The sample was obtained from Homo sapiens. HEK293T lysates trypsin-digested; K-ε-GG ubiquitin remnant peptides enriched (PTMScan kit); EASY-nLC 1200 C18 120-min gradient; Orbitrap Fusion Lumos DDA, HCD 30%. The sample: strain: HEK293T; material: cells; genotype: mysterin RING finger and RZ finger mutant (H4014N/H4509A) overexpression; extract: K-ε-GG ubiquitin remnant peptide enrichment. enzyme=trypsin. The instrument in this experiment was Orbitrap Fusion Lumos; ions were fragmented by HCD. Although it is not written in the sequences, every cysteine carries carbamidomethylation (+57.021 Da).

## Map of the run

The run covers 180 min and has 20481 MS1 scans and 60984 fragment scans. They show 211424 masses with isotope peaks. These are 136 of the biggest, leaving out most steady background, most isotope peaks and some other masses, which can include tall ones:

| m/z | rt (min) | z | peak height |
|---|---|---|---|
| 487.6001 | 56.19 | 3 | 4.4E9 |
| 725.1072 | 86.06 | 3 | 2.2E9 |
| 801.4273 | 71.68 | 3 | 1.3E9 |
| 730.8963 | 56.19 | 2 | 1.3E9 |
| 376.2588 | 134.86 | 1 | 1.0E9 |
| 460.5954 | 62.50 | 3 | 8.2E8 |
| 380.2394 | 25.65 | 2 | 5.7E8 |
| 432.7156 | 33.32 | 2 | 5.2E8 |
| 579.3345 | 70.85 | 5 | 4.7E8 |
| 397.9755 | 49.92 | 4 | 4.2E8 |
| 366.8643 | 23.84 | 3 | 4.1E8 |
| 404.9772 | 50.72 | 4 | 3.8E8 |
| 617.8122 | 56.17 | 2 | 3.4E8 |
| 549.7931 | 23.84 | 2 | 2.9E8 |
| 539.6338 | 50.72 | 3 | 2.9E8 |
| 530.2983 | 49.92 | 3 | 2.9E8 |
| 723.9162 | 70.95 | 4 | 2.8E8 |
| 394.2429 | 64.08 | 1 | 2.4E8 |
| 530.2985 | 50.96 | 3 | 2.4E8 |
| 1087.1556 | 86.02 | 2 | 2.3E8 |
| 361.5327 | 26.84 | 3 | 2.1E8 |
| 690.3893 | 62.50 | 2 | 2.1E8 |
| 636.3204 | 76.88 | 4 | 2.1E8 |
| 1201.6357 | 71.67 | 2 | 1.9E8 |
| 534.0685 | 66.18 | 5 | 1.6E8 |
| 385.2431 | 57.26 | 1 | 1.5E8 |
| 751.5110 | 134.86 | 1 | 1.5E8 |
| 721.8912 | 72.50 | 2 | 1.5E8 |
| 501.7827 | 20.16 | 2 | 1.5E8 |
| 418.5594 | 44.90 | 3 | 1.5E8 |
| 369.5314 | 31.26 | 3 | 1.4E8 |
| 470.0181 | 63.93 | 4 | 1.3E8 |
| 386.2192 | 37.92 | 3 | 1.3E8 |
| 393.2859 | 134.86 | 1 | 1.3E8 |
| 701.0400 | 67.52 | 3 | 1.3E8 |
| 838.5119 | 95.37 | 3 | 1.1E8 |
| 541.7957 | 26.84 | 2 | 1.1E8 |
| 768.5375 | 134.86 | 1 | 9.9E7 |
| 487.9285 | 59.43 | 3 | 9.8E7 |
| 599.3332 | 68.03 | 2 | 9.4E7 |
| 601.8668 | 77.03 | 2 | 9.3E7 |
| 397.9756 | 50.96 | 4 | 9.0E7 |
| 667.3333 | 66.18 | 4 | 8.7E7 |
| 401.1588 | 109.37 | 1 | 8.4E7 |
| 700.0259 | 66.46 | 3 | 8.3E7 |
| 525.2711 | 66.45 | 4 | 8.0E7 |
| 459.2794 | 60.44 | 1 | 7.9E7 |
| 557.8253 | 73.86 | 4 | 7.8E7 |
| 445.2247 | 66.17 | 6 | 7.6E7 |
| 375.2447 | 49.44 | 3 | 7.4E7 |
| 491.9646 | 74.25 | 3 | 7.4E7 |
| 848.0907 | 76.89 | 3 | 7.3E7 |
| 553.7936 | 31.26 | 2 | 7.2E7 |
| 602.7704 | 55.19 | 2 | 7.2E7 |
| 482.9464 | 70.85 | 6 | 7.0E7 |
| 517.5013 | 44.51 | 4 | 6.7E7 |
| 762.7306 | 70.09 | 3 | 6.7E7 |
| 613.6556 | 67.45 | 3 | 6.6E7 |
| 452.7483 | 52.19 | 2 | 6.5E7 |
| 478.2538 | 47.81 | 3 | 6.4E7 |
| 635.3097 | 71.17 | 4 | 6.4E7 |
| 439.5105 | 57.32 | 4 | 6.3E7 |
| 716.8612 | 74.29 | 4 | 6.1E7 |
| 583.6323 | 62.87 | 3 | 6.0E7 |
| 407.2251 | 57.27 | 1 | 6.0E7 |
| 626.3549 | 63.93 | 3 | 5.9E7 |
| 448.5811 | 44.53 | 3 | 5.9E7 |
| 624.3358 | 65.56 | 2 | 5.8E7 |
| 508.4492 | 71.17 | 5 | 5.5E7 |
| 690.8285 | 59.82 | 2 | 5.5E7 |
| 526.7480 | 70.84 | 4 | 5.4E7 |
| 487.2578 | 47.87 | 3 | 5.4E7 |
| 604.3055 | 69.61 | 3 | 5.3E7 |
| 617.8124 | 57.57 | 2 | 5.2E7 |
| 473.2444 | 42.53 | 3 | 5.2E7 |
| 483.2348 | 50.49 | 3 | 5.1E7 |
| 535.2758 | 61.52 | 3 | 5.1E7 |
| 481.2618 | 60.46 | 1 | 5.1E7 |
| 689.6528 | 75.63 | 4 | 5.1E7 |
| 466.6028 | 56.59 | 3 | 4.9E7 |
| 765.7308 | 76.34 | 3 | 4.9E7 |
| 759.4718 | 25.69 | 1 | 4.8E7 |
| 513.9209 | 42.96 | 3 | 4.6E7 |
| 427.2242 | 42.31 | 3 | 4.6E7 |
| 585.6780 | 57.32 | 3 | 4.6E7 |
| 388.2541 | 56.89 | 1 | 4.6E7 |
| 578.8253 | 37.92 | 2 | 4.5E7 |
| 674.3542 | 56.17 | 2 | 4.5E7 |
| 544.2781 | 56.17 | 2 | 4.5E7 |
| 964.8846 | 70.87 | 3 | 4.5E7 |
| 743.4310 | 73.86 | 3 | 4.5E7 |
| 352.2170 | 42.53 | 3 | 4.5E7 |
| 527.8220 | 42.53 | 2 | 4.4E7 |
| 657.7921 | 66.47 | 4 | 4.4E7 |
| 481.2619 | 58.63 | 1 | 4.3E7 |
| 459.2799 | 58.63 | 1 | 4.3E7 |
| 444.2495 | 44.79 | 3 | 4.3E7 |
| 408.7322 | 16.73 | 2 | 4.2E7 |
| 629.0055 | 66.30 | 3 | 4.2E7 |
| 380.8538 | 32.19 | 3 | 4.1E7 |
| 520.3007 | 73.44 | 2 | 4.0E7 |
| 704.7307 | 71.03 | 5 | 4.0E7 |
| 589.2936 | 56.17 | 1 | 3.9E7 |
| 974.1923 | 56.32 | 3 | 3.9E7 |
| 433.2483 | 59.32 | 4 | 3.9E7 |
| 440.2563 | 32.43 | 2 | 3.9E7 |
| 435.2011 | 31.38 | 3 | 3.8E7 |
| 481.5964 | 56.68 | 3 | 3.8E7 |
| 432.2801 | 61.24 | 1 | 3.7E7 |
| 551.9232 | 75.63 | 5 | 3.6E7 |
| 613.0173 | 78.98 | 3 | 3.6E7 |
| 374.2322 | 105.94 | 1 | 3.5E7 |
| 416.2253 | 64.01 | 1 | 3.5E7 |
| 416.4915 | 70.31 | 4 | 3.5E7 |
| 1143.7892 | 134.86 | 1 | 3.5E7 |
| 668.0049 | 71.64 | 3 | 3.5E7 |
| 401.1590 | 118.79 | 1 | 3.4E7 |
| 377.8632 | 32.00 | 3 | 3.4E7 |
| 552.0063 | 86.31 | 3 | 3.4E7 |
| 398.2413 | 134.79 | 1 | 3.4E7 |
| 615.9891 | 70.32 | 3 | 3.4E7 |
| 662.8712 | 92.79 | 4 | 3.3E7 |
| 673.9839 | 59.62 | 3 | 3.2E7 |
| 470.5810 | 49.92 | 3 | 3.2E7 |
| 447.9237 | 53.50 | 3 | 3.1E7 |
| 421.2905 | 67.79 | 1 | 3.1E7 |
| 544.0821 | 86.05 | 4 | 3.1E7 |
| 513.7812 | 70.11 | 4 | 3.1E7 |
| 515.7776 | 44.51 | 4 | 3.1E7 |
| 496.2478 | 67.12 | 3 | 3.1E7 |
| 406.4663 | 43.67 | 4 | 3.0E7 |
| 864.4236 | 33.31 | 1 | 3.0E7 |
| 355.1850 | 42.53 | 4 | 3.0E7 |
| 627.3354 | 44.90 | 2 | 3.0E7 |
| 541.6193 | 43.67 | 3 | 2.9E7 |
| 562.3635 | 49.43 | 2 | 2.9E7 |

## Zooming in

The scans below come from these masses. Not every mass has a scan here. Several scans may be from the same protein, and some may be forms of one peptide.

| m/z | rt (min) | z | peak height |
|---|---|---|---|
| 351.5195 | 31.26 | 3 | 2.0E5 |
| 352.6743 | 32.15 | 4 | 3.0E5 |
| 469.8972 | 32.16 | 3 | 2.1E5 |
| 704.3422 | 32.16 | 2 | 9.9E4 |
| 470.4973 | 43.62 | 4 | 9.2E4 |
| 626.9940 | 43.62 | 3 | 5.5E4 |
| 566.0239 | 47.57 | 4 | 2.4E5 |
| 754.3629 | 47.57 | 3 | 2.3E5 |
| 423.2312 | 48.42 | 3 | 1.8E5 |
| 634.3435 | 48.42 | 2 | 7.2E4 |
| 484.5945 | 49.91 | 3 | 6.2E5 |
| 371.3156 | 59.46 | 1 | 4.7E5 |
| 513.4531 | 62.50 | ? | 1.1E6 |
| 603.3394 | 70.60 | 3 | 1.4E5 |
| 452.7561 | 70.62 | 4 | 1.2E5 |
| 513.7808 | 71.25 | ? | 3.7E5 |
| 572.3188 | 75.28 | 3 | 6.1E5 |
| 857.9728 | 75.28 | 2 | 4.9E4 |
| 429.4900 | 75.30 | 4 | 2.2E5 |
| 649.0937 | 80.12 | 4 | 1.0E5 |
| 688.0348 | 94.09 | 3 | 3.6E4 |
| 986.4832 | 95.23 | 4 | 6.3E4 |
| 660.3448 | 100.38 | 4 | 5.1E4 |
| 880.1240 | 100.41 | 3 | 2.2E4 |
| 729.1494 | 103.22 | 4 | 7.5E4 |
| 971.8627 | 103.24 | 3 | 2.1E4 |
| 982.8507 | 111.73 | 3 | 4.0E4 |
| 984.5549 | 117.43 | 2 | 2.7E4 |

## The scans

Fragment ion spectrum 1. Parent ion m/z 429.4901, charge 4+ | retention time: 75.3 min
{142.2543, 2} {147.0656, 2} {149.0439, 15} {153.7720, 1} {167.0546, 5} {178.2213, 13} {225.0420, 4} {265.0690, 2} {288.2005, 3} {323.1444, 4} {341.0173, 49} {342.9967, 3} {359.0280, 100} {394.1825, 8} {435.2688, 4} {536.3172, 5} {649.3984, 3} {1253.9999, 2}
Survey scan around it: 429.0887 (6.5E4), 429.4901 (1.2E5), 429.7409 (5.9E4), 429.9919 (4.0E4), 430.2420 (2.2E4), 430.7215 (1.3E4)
Best candidate: NHAAPFSK(+114.04)VLTFLR
Confidence: 90%
From: Heat shock protein 105 kDa (HSPH1, Q92598)
Peak identities:
| m/z | ion |
|---|---|
| 288.2005 | y(2) +LR |
| 435.2688 | y(3) +F |
| 536.3172 | y(4) +T |
| 649.3984 | y(5) +L |
| 323.1444 | b(3) +NHA |
| 394.1825 | b(4) +A |

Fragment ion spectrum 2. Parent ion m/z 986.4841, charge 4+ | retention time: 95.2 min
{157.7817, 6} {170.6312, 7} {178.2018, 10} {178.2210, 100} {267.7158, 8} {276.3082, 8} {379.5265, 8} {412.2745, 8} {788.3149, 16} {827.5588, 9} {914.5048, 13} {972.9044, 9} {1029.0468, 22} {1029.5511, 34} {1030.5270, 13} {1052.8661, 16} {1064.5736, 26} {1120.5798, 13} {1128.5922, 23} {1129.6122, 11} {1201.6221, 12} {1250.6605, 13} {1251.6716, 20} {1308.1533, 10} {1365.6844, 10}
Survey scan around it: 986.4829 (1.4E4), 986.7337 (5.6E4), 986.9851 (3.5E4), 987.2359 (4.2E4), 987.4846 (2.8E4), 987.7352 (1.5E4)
Best candidate: no reliable match

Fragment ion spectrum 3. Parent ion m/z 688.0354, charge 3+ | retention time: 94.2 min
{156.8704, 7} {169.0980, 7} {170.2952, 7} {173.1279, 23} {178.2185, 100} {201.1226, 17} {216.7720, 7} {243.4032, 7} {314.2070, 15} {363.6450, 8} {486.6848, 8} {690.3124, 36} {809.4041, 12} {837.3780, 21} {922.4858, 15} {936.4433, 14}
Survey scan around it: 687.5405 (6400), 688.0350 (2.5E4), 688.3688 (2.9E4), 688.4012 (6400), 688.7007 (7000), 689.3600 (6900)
Best candidate: SLLIQELSK(+114.04)VFPEDMAK
Confidence: 90%
From: Mediator of RNA polymerase II transcription subunit 10 (MED10, Q9BTT4)
Peak identities:
| m/z | ion |
|---|---|
| 690.3124 | y(6) |
| 837.3780 | y(7) +F |
| 936.4433 | y(8) +V |
| 201.1226 | b(2) +SL |
| 314.2070 | b(3) +L |
| 809.4041 | y(13)-H2O^2 |
| 922.4858 | y(15)-H2O^2 |
| 173.1279 | a(2) |

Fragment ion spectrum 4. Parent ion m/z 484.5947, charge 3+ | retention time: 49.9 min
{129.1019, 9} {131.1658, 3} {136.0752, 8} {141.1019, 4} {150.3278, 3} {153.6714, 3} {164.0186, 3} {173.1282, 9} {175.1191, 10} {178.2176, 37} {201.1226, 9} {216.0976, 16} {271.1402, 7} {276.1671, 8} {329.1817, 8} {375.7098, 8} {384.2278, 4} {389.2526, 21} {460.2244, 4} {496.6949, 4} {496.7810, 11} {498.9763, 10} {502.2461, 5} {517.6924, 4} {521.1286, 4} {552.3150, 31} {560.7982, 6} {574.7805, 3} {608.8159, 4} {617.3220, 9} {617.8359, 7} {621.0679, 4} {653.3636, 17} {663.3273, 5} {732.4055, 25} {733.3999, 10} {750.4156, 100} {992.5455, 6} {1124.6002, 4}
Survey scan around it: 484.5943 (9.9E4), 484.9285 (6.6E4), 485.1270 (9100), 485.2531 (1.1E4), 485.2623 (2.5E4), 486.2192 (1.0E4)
Best candidate: LSQMK(+114.04)PTYLTR
Confidence: 99%
From: Kelch-like protein 11 (KLHL11, Q9NVR0)
Peak identities:
| m/z | ion |
|---|---|
| 175.1191 | y(1) +R |
| 276.1671 | y(2) +T |
| 389.2526 | y(3) +L |
| 552.3150 | y(4) +Y |
| 653.3636 | y(5) +T |
| 750.4156 | y(6) +P |
| 375.7098 | y(6)^2 |
| 992.5455 | y(7) +K(+114.04) |
| 496.7810 | y(7)^2 |
| 201.1226 | b(2) +LS |
| 329.1817 | b(3) +Q |
| 460.2244 | b(4) +M |
| 732.4055 | y(6)-H2O |
| 617.3220 | y(9)-H2O^2 |
| 173.1282 | a(2) |
| 216.0976 | internal-SQ |
| 502.2461 | internal-QMK(+114.04) |
| 136.0752 | Y immonium |

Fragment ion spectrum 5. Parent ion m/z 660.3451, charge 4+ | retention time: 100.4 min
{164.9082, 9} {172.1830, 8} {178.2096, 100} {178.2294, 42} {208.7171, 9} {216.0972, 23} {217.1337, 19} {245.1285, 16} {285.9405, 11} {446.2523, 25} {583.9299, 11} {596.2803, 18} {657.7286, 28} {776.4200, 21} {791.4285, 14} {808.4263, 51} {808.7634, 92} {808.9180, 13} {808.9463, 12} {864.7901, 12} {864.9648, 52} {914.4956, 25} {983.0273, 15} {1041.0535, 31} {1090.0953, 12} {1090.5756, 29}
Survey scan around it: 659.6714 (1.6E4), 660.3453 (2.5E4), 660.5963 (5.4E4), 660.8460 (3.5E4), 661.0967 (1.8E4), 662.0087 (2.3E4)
Best candidate: SQPFVDHVFTFTILDNRIWFR
Confidence: 90%
From: Ribosome biogenesis protein BRX1 homolog (BRIX1, Q8TDN6)
Peak identities:
| m/z | ion |
|---|---|
| 446.2523 | y(6)^2 |
| 791.4285 | y(12)^2 |
| 864.9648 | y(13)^2 +F |
| 914.4956 | y(14)^2 +V |
| 983.0273 | y(15)^2 +H |
| 808.4263 | y(19)^3 |
| 216.0972 | b(2) +SQ |
| 596.2803 | internal-PFVDH |
| 808.7634 | y(19)^3 isotope |

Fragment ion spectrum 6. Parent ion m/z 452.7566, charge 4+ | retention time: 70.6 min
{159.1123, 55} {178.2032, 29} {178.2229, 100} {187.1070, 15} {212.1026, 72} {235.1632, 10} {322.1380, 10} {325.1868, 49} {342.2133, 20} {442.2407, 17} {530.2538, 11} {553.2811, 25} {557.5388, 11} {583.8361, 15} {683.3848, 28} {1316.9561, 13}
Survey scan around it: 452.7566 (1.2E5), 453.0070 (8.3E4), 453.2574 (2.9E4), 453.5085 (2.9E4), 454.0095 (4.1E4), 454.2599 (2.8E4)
Best candidate: VSVENIK(+114.04)QLLQSAHK
Confidence: 90%
From: Anamorsin (CIAPIN1, Q6FI81)
Peak identities:
| m/z | ion |
|---|---|
| 442.2407 | y(4) |
| 683.3848 | y(6) +LQ |
| 583.8361 | y(9)^2 +K(+114.04)QL |
| 187.1070 | b(2) +VS |
| 553.2811 | y(5)-NH3 |
| 159.1123 | a(2) |

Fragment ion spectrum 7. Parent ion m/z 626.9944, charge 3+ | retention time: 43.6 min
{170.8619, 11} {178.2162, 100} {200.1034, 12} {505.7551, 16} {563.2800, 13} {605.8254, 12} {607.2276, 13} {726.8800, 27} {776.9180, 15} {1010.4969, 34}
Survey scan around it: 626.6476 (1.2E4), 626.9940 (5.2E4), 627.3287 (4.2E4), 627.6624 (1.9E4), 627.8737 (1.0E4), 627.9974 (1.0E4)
Best candidate: AGGAAVVITEPEHTK(+114.04)ER
Confidence: 60%
From: Protein RCC2 (RCC2, Q9P258), if the peptide is right
Peak identities:
| m/z | ion |
|---|---|
| 1010.4969 | y(7) |
| 505.7551 | y(7)^2 |
| 726.8800 | y(11)^2 |
| 200.1034 | internal-GAA |

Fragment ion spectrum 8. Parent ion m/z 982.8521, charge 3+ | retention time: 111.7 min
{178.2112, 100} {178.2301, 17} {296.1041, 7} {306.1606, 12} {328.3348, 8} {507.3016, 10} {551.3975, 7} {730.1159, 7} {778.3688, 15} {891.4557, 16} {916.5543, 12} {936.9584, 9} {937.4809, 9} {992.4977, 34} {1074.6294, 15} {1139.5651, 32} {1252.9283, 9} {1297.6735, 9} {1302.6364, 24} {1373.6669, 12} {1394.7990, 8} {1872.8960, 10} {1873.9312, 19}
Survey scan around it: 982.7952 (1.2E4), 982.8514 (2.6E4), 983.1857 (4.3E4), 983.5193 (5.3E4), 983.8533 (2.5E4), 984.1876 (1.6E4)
Best candidate: GTPVGLIVSHLPFGPTAYFTLCNVVMR
Confidence: 90%
From: U3 small nucleolar ribonucleoprotein protein IMP4 (IMP4, Q96G21)
Peak identities:
| m/z | ion |
|---|---|
| 306.1606 | y(2) +MR |
| 778.3688 | y(6) |
| 891.4557 | y(7) +L |
| 992.4977 | y(8) +T |
| 1139.5651 | y(9) +F |
| 1302.6364 | y(10) +Y |
| 1373.6669 | y(11) +A |
| 1872.8960 | y(16) |
| 936.9584 | y(16)^2 |
| 1074.6294 | b(11) |

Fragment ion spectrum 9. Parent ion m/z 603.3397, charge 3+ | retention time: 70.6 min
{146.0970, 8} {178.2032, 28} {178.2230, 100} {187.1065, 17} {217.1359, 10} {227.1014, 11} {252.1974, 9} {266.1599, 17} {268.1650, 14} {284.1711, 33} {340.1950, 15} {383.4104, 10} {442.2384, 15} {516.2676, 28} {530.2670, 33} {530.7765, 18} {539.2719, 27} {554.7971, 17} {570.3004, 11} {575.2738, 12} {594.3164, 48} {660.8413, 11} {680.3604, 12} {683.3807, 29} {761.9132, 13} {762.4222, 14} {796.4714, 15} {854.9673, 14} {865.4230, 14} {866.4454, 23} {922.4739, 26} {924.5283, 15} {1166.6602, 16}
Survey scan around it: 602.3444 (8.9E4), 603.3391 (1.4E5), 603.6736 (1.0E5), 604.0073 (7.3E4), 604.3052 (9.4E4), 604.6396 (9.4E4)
The same neutral mass as scan 6, in a different charge state and at about the same time. Shared peaks include that scan's b(2), y(4) and y(6).
Best candidate: VSVENIK(+114.04)QLLQSAHK
Confidence: 99%
From: Anamorsin (CIAPIN1, Q6FI81)
Peak identities:
| m/z | ion |
|---|---|
| 284.1711 | y(2) +HK |
| 442.2384 | y(4) +SA |
| 570.3004 | y(5) +Q |
| 683.3807 | y(6) +L |
| 796.4714 | y(7) +L |
| 924.5283 | y(8) +Q |
| 1166.6602 | y(9) +K(+114.04) |
| 761.9132 | y(12)^2 +ENI |
| 854.9673 | y(14)^2 +SV |
| 187.1065 | b(2) +VS |
| 266.1599 | y(2)-H2O |
| 268.1650 | b(3)-H2O |
| 554.7971 | b(9)-NH3^2 |

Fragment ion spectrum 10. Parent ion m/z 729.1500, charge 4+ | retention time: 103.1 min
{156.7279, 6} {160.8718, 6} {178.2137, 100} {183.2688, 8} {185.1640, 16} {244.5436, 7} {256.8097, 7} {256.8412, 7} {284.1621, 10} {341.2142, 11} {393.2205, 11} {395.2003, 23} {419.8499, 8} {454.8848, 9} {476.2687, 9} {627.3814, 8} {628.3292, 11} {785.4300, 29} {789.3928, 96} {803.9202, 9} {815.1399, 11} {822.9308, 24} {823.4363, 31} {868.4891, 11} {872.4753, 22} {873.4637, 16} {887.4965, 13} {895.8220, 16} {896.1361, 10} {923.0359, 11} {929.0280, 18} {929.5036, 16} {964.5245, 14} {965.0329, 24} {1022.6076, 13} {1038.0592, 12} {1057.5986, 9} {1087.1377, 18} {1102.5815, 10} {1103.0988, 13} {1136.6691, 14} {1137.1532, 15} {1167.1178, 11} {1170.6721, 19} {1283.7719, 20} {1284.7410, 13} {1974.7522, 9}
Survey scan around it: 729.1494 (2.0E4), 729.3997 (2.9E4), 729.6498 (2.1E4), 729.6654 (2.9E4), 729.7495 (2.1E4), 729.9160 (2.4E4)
Best candidate: VIQQLEGAFALVFK(+114.04)SVHFPGQAVGTR
Confidence: 90%
From: Glutamine--fructose-6-phosphate aminotransferase [isomerizing] 1 (GFPT1, Q06210)
Peak identities:
| m/z | ion |
|---|---|
| 785.4300 | y(8) |
| 393.2205 | y(8)^2 |
| 628.3292 | y(12)^2 |
| 822.9308 | y(14)^2 +FK(+114.04) |
| 872.4753 | y(15)^2 +V |
| 929.0280 | y(16)^2 +L |
| 964.5245 | y(17)^2 +A |
| 1038.0592 | y(18)^2 +F |
| 341.2142 | b(3) +VIQ |
| 1170.6721 | b(11) |
| 185.1640 | a(2) |
| 823.4363 | y(14)^2 isotope |
| 965.0329 | y(17)^2 isotope |

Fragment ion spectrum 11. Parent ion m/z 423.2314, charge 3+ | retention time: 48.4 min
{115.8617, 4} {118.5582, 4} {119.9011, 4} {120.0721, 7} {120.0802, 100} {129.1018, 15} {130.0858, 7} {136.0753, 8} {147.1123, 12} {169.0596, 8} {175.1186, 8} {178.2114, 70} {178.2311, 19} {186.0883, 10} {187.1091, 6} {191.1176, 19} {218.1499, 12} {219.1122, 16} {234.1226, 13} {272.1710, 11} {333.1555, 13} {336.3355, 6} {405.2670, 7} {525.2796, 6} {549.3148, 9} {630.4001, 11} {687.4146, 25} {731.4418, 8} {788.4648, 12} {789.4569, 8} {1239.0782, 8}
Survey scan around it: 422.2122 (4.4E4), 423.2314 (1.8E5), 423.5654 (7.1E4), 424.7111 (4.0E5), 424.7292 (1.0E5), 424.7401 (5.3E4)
Best candidate: FANFTGGK(+114.04)IAK
Confidence: 99%
From: Ubiquitin carboxyl-terminal hydrolase 42 (USP42, Q9H9J4)
Peak identities:
| m/z | ion |
|---|---|
| 147.1123 | y(1) +K |
| 218.1499 | y(2) +A |
| 630.4001 | y(5) +GK(+114.04)I |
| 687.4146 | y(6) +G |
| 788.4648 | y(7) +T |
| 219.1122 | b(2) +FA |
| 333.1555 | b(3) +N |
| 129.1018 | y(1)-H2O |
| 130.0858 | y(1)-NH3 |
| 191.1176 | a(2) |
| 186.0883 | internal-AN |
| 120.0802 | F immonium |

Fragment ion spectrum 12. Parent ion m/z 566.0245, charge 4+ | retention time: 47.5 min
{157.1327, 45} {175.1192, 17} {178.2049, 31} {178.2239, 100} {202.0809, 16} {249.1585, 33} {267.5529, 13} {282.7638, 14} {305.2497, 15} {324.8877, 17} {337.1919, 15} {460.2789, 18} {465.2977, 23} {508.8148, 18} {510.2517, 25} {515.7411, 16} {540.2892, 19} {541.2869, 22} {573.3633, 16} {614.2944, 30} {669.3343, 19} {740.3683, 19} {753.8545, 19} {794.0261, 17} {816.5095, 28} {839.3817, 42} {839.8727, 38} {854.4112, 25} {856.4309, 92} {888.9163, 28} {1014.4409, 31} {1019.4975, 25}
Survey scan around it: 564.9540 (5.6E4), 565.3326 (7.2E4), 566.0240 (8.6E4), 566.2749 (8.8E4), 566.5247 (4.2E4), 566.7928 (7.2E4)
Best candidate: ALQATVGNSYK(+114.04)CNAEEHVR
Confidence: 99%
From: Lysosome-associated membrane glycoprotein 1 (LAMP1, P11279)
Peak identities:
| m/z | ion |
|---|---|
| 175.1192 | y(1) +R |
| 540.2892 | y(4) +EHV |
| 669.3343 | y(5) +E |
| 740.3683 | y(6) +A |
| 854.4112 | y(7) +N |
| 1014.4409 | y(8) +C |
| 753.8545 | y(11)^2 +SYK(+114.04) |
| 839.3817 | y(13)^2 +GN |
| 888.9163 | y(14)^2 +V |
| 157.1327 | a(2) |

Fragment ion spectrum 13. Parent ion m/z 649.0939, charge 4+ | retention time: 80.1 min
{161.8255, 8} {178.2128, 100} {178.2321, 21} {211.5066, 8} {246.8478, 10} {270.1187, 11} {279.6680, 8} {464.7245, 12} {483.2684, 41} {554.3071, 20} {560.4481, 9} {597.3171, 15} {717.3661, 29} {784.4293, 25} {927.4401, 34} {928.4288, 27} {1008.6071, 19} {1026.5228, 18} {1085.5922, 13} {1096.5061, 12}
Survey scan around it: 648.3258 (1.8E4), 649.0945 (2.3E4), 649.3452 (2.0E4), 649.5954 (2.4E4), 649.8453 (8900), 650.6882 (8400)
Best candidate: AFHGLAGGTDVPFSEVVK(+114.04)LAPNPR
Confidence: 90%
From: Xylulose kinase (XYLB, O75191)
Peak identities:
| m/z | ion |
|---|---|
| 483.2684 | y(4) |
| 554.3071 | y(5) +A |
| 1008.6071 | y(8) +VK(+114.04)L |
| 784.4293 | y(13)^2 |
| 597.3171 | b(6) |
| 927.4401 | b(10) |

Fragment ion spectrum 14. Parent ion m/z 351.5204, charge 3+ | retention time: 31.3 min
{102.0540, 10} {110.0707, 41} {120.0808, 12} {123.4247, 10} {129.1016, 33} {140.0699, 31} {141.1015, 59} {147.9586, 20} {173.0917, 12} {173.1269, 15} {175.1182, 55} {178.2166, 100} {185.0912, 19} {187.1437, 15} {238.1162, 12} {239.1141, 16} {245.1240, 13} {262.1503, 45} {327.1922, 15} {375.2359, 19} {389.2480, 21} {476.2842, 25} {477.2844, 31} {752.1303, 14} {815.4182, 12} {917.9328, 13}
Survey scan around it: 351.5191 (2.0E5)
Best candidate: unidentified

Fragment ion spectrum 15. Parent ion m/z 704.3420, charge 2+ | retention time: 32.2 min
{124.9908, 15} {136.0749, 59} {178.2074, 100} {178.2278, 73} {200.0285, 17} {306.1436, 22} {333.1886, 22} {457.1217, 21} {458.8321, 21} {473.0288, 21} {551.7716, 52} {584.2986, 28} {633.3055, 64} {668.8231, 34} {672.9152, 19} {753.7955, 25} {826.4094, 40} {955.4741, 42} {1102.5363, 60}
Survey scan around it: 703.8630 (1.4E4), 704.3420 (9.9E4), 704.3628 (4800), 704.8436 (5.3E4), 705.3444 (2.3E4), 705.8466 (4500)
Best candidate: AAYFEK(+114.04)NHGTR
Confidence: 99%
From: Pre-mRNA-processing factor 6 (PRPF6, O94906)
Peak identities:
| m/z | ion |
|---|---|
| 333.1886 | y(3) +GTR |
| 584.2986 | y(5) +NH |
| 955.4741 | y(7) +EK(+114.04) |
| 1102.5363 | y(8) +F |
| 551.7716 | y(8)^2 |
| 633.3055 | y(9)^2 +Y |
| 668.8231 | y(10)^2 +A |
| 306.1436 | b(3) +AAY |
| 136.0749 | Y immonium |

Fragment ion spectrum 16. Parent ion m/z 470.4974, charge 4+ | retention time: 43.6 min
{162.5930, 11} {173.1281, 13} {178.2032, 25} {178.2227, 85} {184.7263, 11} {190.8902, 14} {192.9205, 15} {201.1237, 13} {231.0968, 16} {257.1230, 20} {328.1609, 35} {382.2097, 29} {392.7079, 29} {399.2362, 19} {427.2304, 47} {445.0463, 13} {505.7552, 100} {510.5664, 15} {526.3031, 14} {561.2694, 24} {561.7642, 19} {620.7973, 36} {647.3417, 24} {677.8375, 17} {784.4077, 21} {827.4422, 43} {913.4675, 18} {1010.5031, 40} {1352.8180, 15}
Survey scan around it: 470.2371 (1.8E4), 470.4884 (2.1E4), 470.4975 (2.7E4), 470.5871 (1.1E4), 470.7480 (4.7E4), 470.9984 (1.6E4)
Best candidate: AGGAAVVITEPEHTK(+114.04)ER
Confidence: 99%
From: Protein RCC2 (RCC2, Q9P258)
Peak identities:
| m/z | ion |
|---|---|
| 647.3417 | y(4) |
| 784.4077 | y(5) +H |
| 392.7079 | y(5)^2 |
| 1010.5031 | y(7) +PE |
| 505.7552 | y(7)^2 |
| 620.7973 | y(9)^2 +TE |
| 257.1230 | b(4) |
| 328.1609 | b(5) +A |
| 427.2304 | b(6) +V |
| 526.3031 | b(7) +V |
| 561.2694 | y(8)-H2O^2 |
| 561.7642 | y(8)-NH3^2 |
| 399.2362 | a(6) |
| 231.0968 | internal-TE |

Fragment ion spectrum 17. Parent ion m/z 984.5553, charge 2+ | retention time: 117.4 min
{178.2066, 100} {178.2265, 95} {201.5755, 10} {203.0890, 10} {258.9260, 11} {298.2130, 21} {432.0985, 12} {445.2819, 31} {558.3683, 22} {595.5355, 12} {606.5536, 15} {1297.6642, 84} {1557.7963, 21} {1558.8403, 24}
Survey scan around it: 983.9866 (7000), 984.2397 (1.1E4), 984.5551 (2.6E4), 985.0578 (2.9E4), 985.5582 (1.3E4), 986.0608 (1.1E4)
Best candidate: LAIIFLPMFTFTAGNALK
Confidence: 90%
From: Presenilin-associated rhomboid-like protein, mitochondrial (PARL, Q9H300)
Peak identities:
| m/z | ion |
|---|---|
| 445.2819 | y(4) |
| 1297.6642 | y(12) |
| 1557.7963 | y(14) +FL |
| 298.2130 | b(3) +LAI |
| 558.3683 | b(5) +IF |

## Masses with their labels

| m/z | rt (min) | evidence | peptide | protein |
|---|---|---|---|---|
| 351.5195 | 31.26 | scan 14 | no label | - |
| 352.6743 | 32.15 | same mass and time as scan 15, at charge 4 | AAYFEK(+114.04)NHGTR | PRPF6 |
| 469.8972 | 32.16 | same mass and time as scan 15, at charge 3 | AAYFEK(+114.04)NHGTR | PRPF6 |
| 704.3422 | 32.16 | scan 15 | AAYFEK(+114.04)NHGTR | PRPF6 |
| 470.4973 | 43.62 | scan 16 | AGGAAVVITEPEHTK(+114.04)ER | RCC2 |
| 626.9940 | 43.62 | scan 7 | AGGAAVVITEPEHTK(+114.04)ER (uncertain) | RCC2, if the peptide is right |
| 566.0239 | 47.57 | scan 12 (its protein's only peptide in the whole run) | ALQATVGNSYK(+114.04)CNAEEHVR | LAMP1 (rests on one peptide) |
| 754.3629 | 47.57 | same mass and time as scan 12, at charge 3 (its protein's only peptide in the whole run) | ALQATVGNSYK(+114.04)CNAEEHVR | LAMP1 (rests on one peptide) |
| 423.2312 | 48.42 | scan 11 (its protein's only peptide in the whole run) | FANFTGGK(+114.04)IAK | USP42 (rests on one peptide) |
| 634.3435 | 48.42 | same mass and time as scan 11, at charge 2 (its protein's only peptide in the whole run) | FANFTGGK(+114.04)IAK | USP42 (rests on one peptide) |
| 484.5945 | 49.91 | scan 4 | LSQMK(+114.04)PTYLTR | KLHL11 |
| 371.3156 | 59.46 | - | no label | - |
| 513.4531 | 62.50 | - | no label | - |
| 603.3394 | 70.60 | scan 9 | VSVENIK(+114.04)QLLQSAHK | CIAPIN1 |
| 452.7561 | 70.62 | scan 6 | VSVENIK(+114.04)QLLQSAHK | CIAPIN1 |
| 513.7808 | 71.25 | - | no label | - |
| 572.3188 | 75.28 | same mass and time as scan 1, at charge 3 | NHAAPFSK(+114.04)VLTFLR | HSPH1 |
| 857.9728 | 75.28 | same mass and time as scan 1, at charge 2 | NHAAPFSK(+114.04)VLTFLR | HSPH1 |
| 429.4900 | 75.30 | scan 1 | NHAAPFSK(+114.04)VLTFLR | HSPH1 |
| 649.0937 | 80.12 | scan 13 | AFHGLAGGTDVPFSEVVK(+114.04)LAPNPR | XYLB |
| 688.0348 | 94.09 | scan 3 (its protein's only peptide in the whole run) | SLLIQELSK(+114.04)VFPEDMAK | MED10 (rests on one peptide) |
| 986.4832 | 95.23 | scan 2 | no label | - |
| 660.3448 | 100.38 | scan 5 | SQPFVDHVFTFTILDNRIWFR | BRIX1 |
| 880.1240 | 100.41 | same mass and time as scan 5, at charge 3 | SQPFVDHVFTFTILDNRIWFR | BRIX1 |
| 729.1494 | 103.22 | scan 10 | VIQQLEGAFALVFK(+114.04)SVHFPGQAVGTR | GFPT1 |
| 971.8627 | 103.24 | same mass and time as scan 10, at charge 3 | VIQQLEGAFALVFK(+114.04)SVHFPGQAVGTR | GFPT1 |
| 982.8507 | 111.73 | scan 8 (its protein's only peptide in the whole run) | GTPVGLIVSHLPFGPTAYFTLCNVVMR | IMP4 (rests on one peptide) |
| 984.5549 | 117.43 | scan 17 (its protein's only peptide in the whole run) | LAIIFLPMFTFTAGNALK | PARL (rests on one peptide) |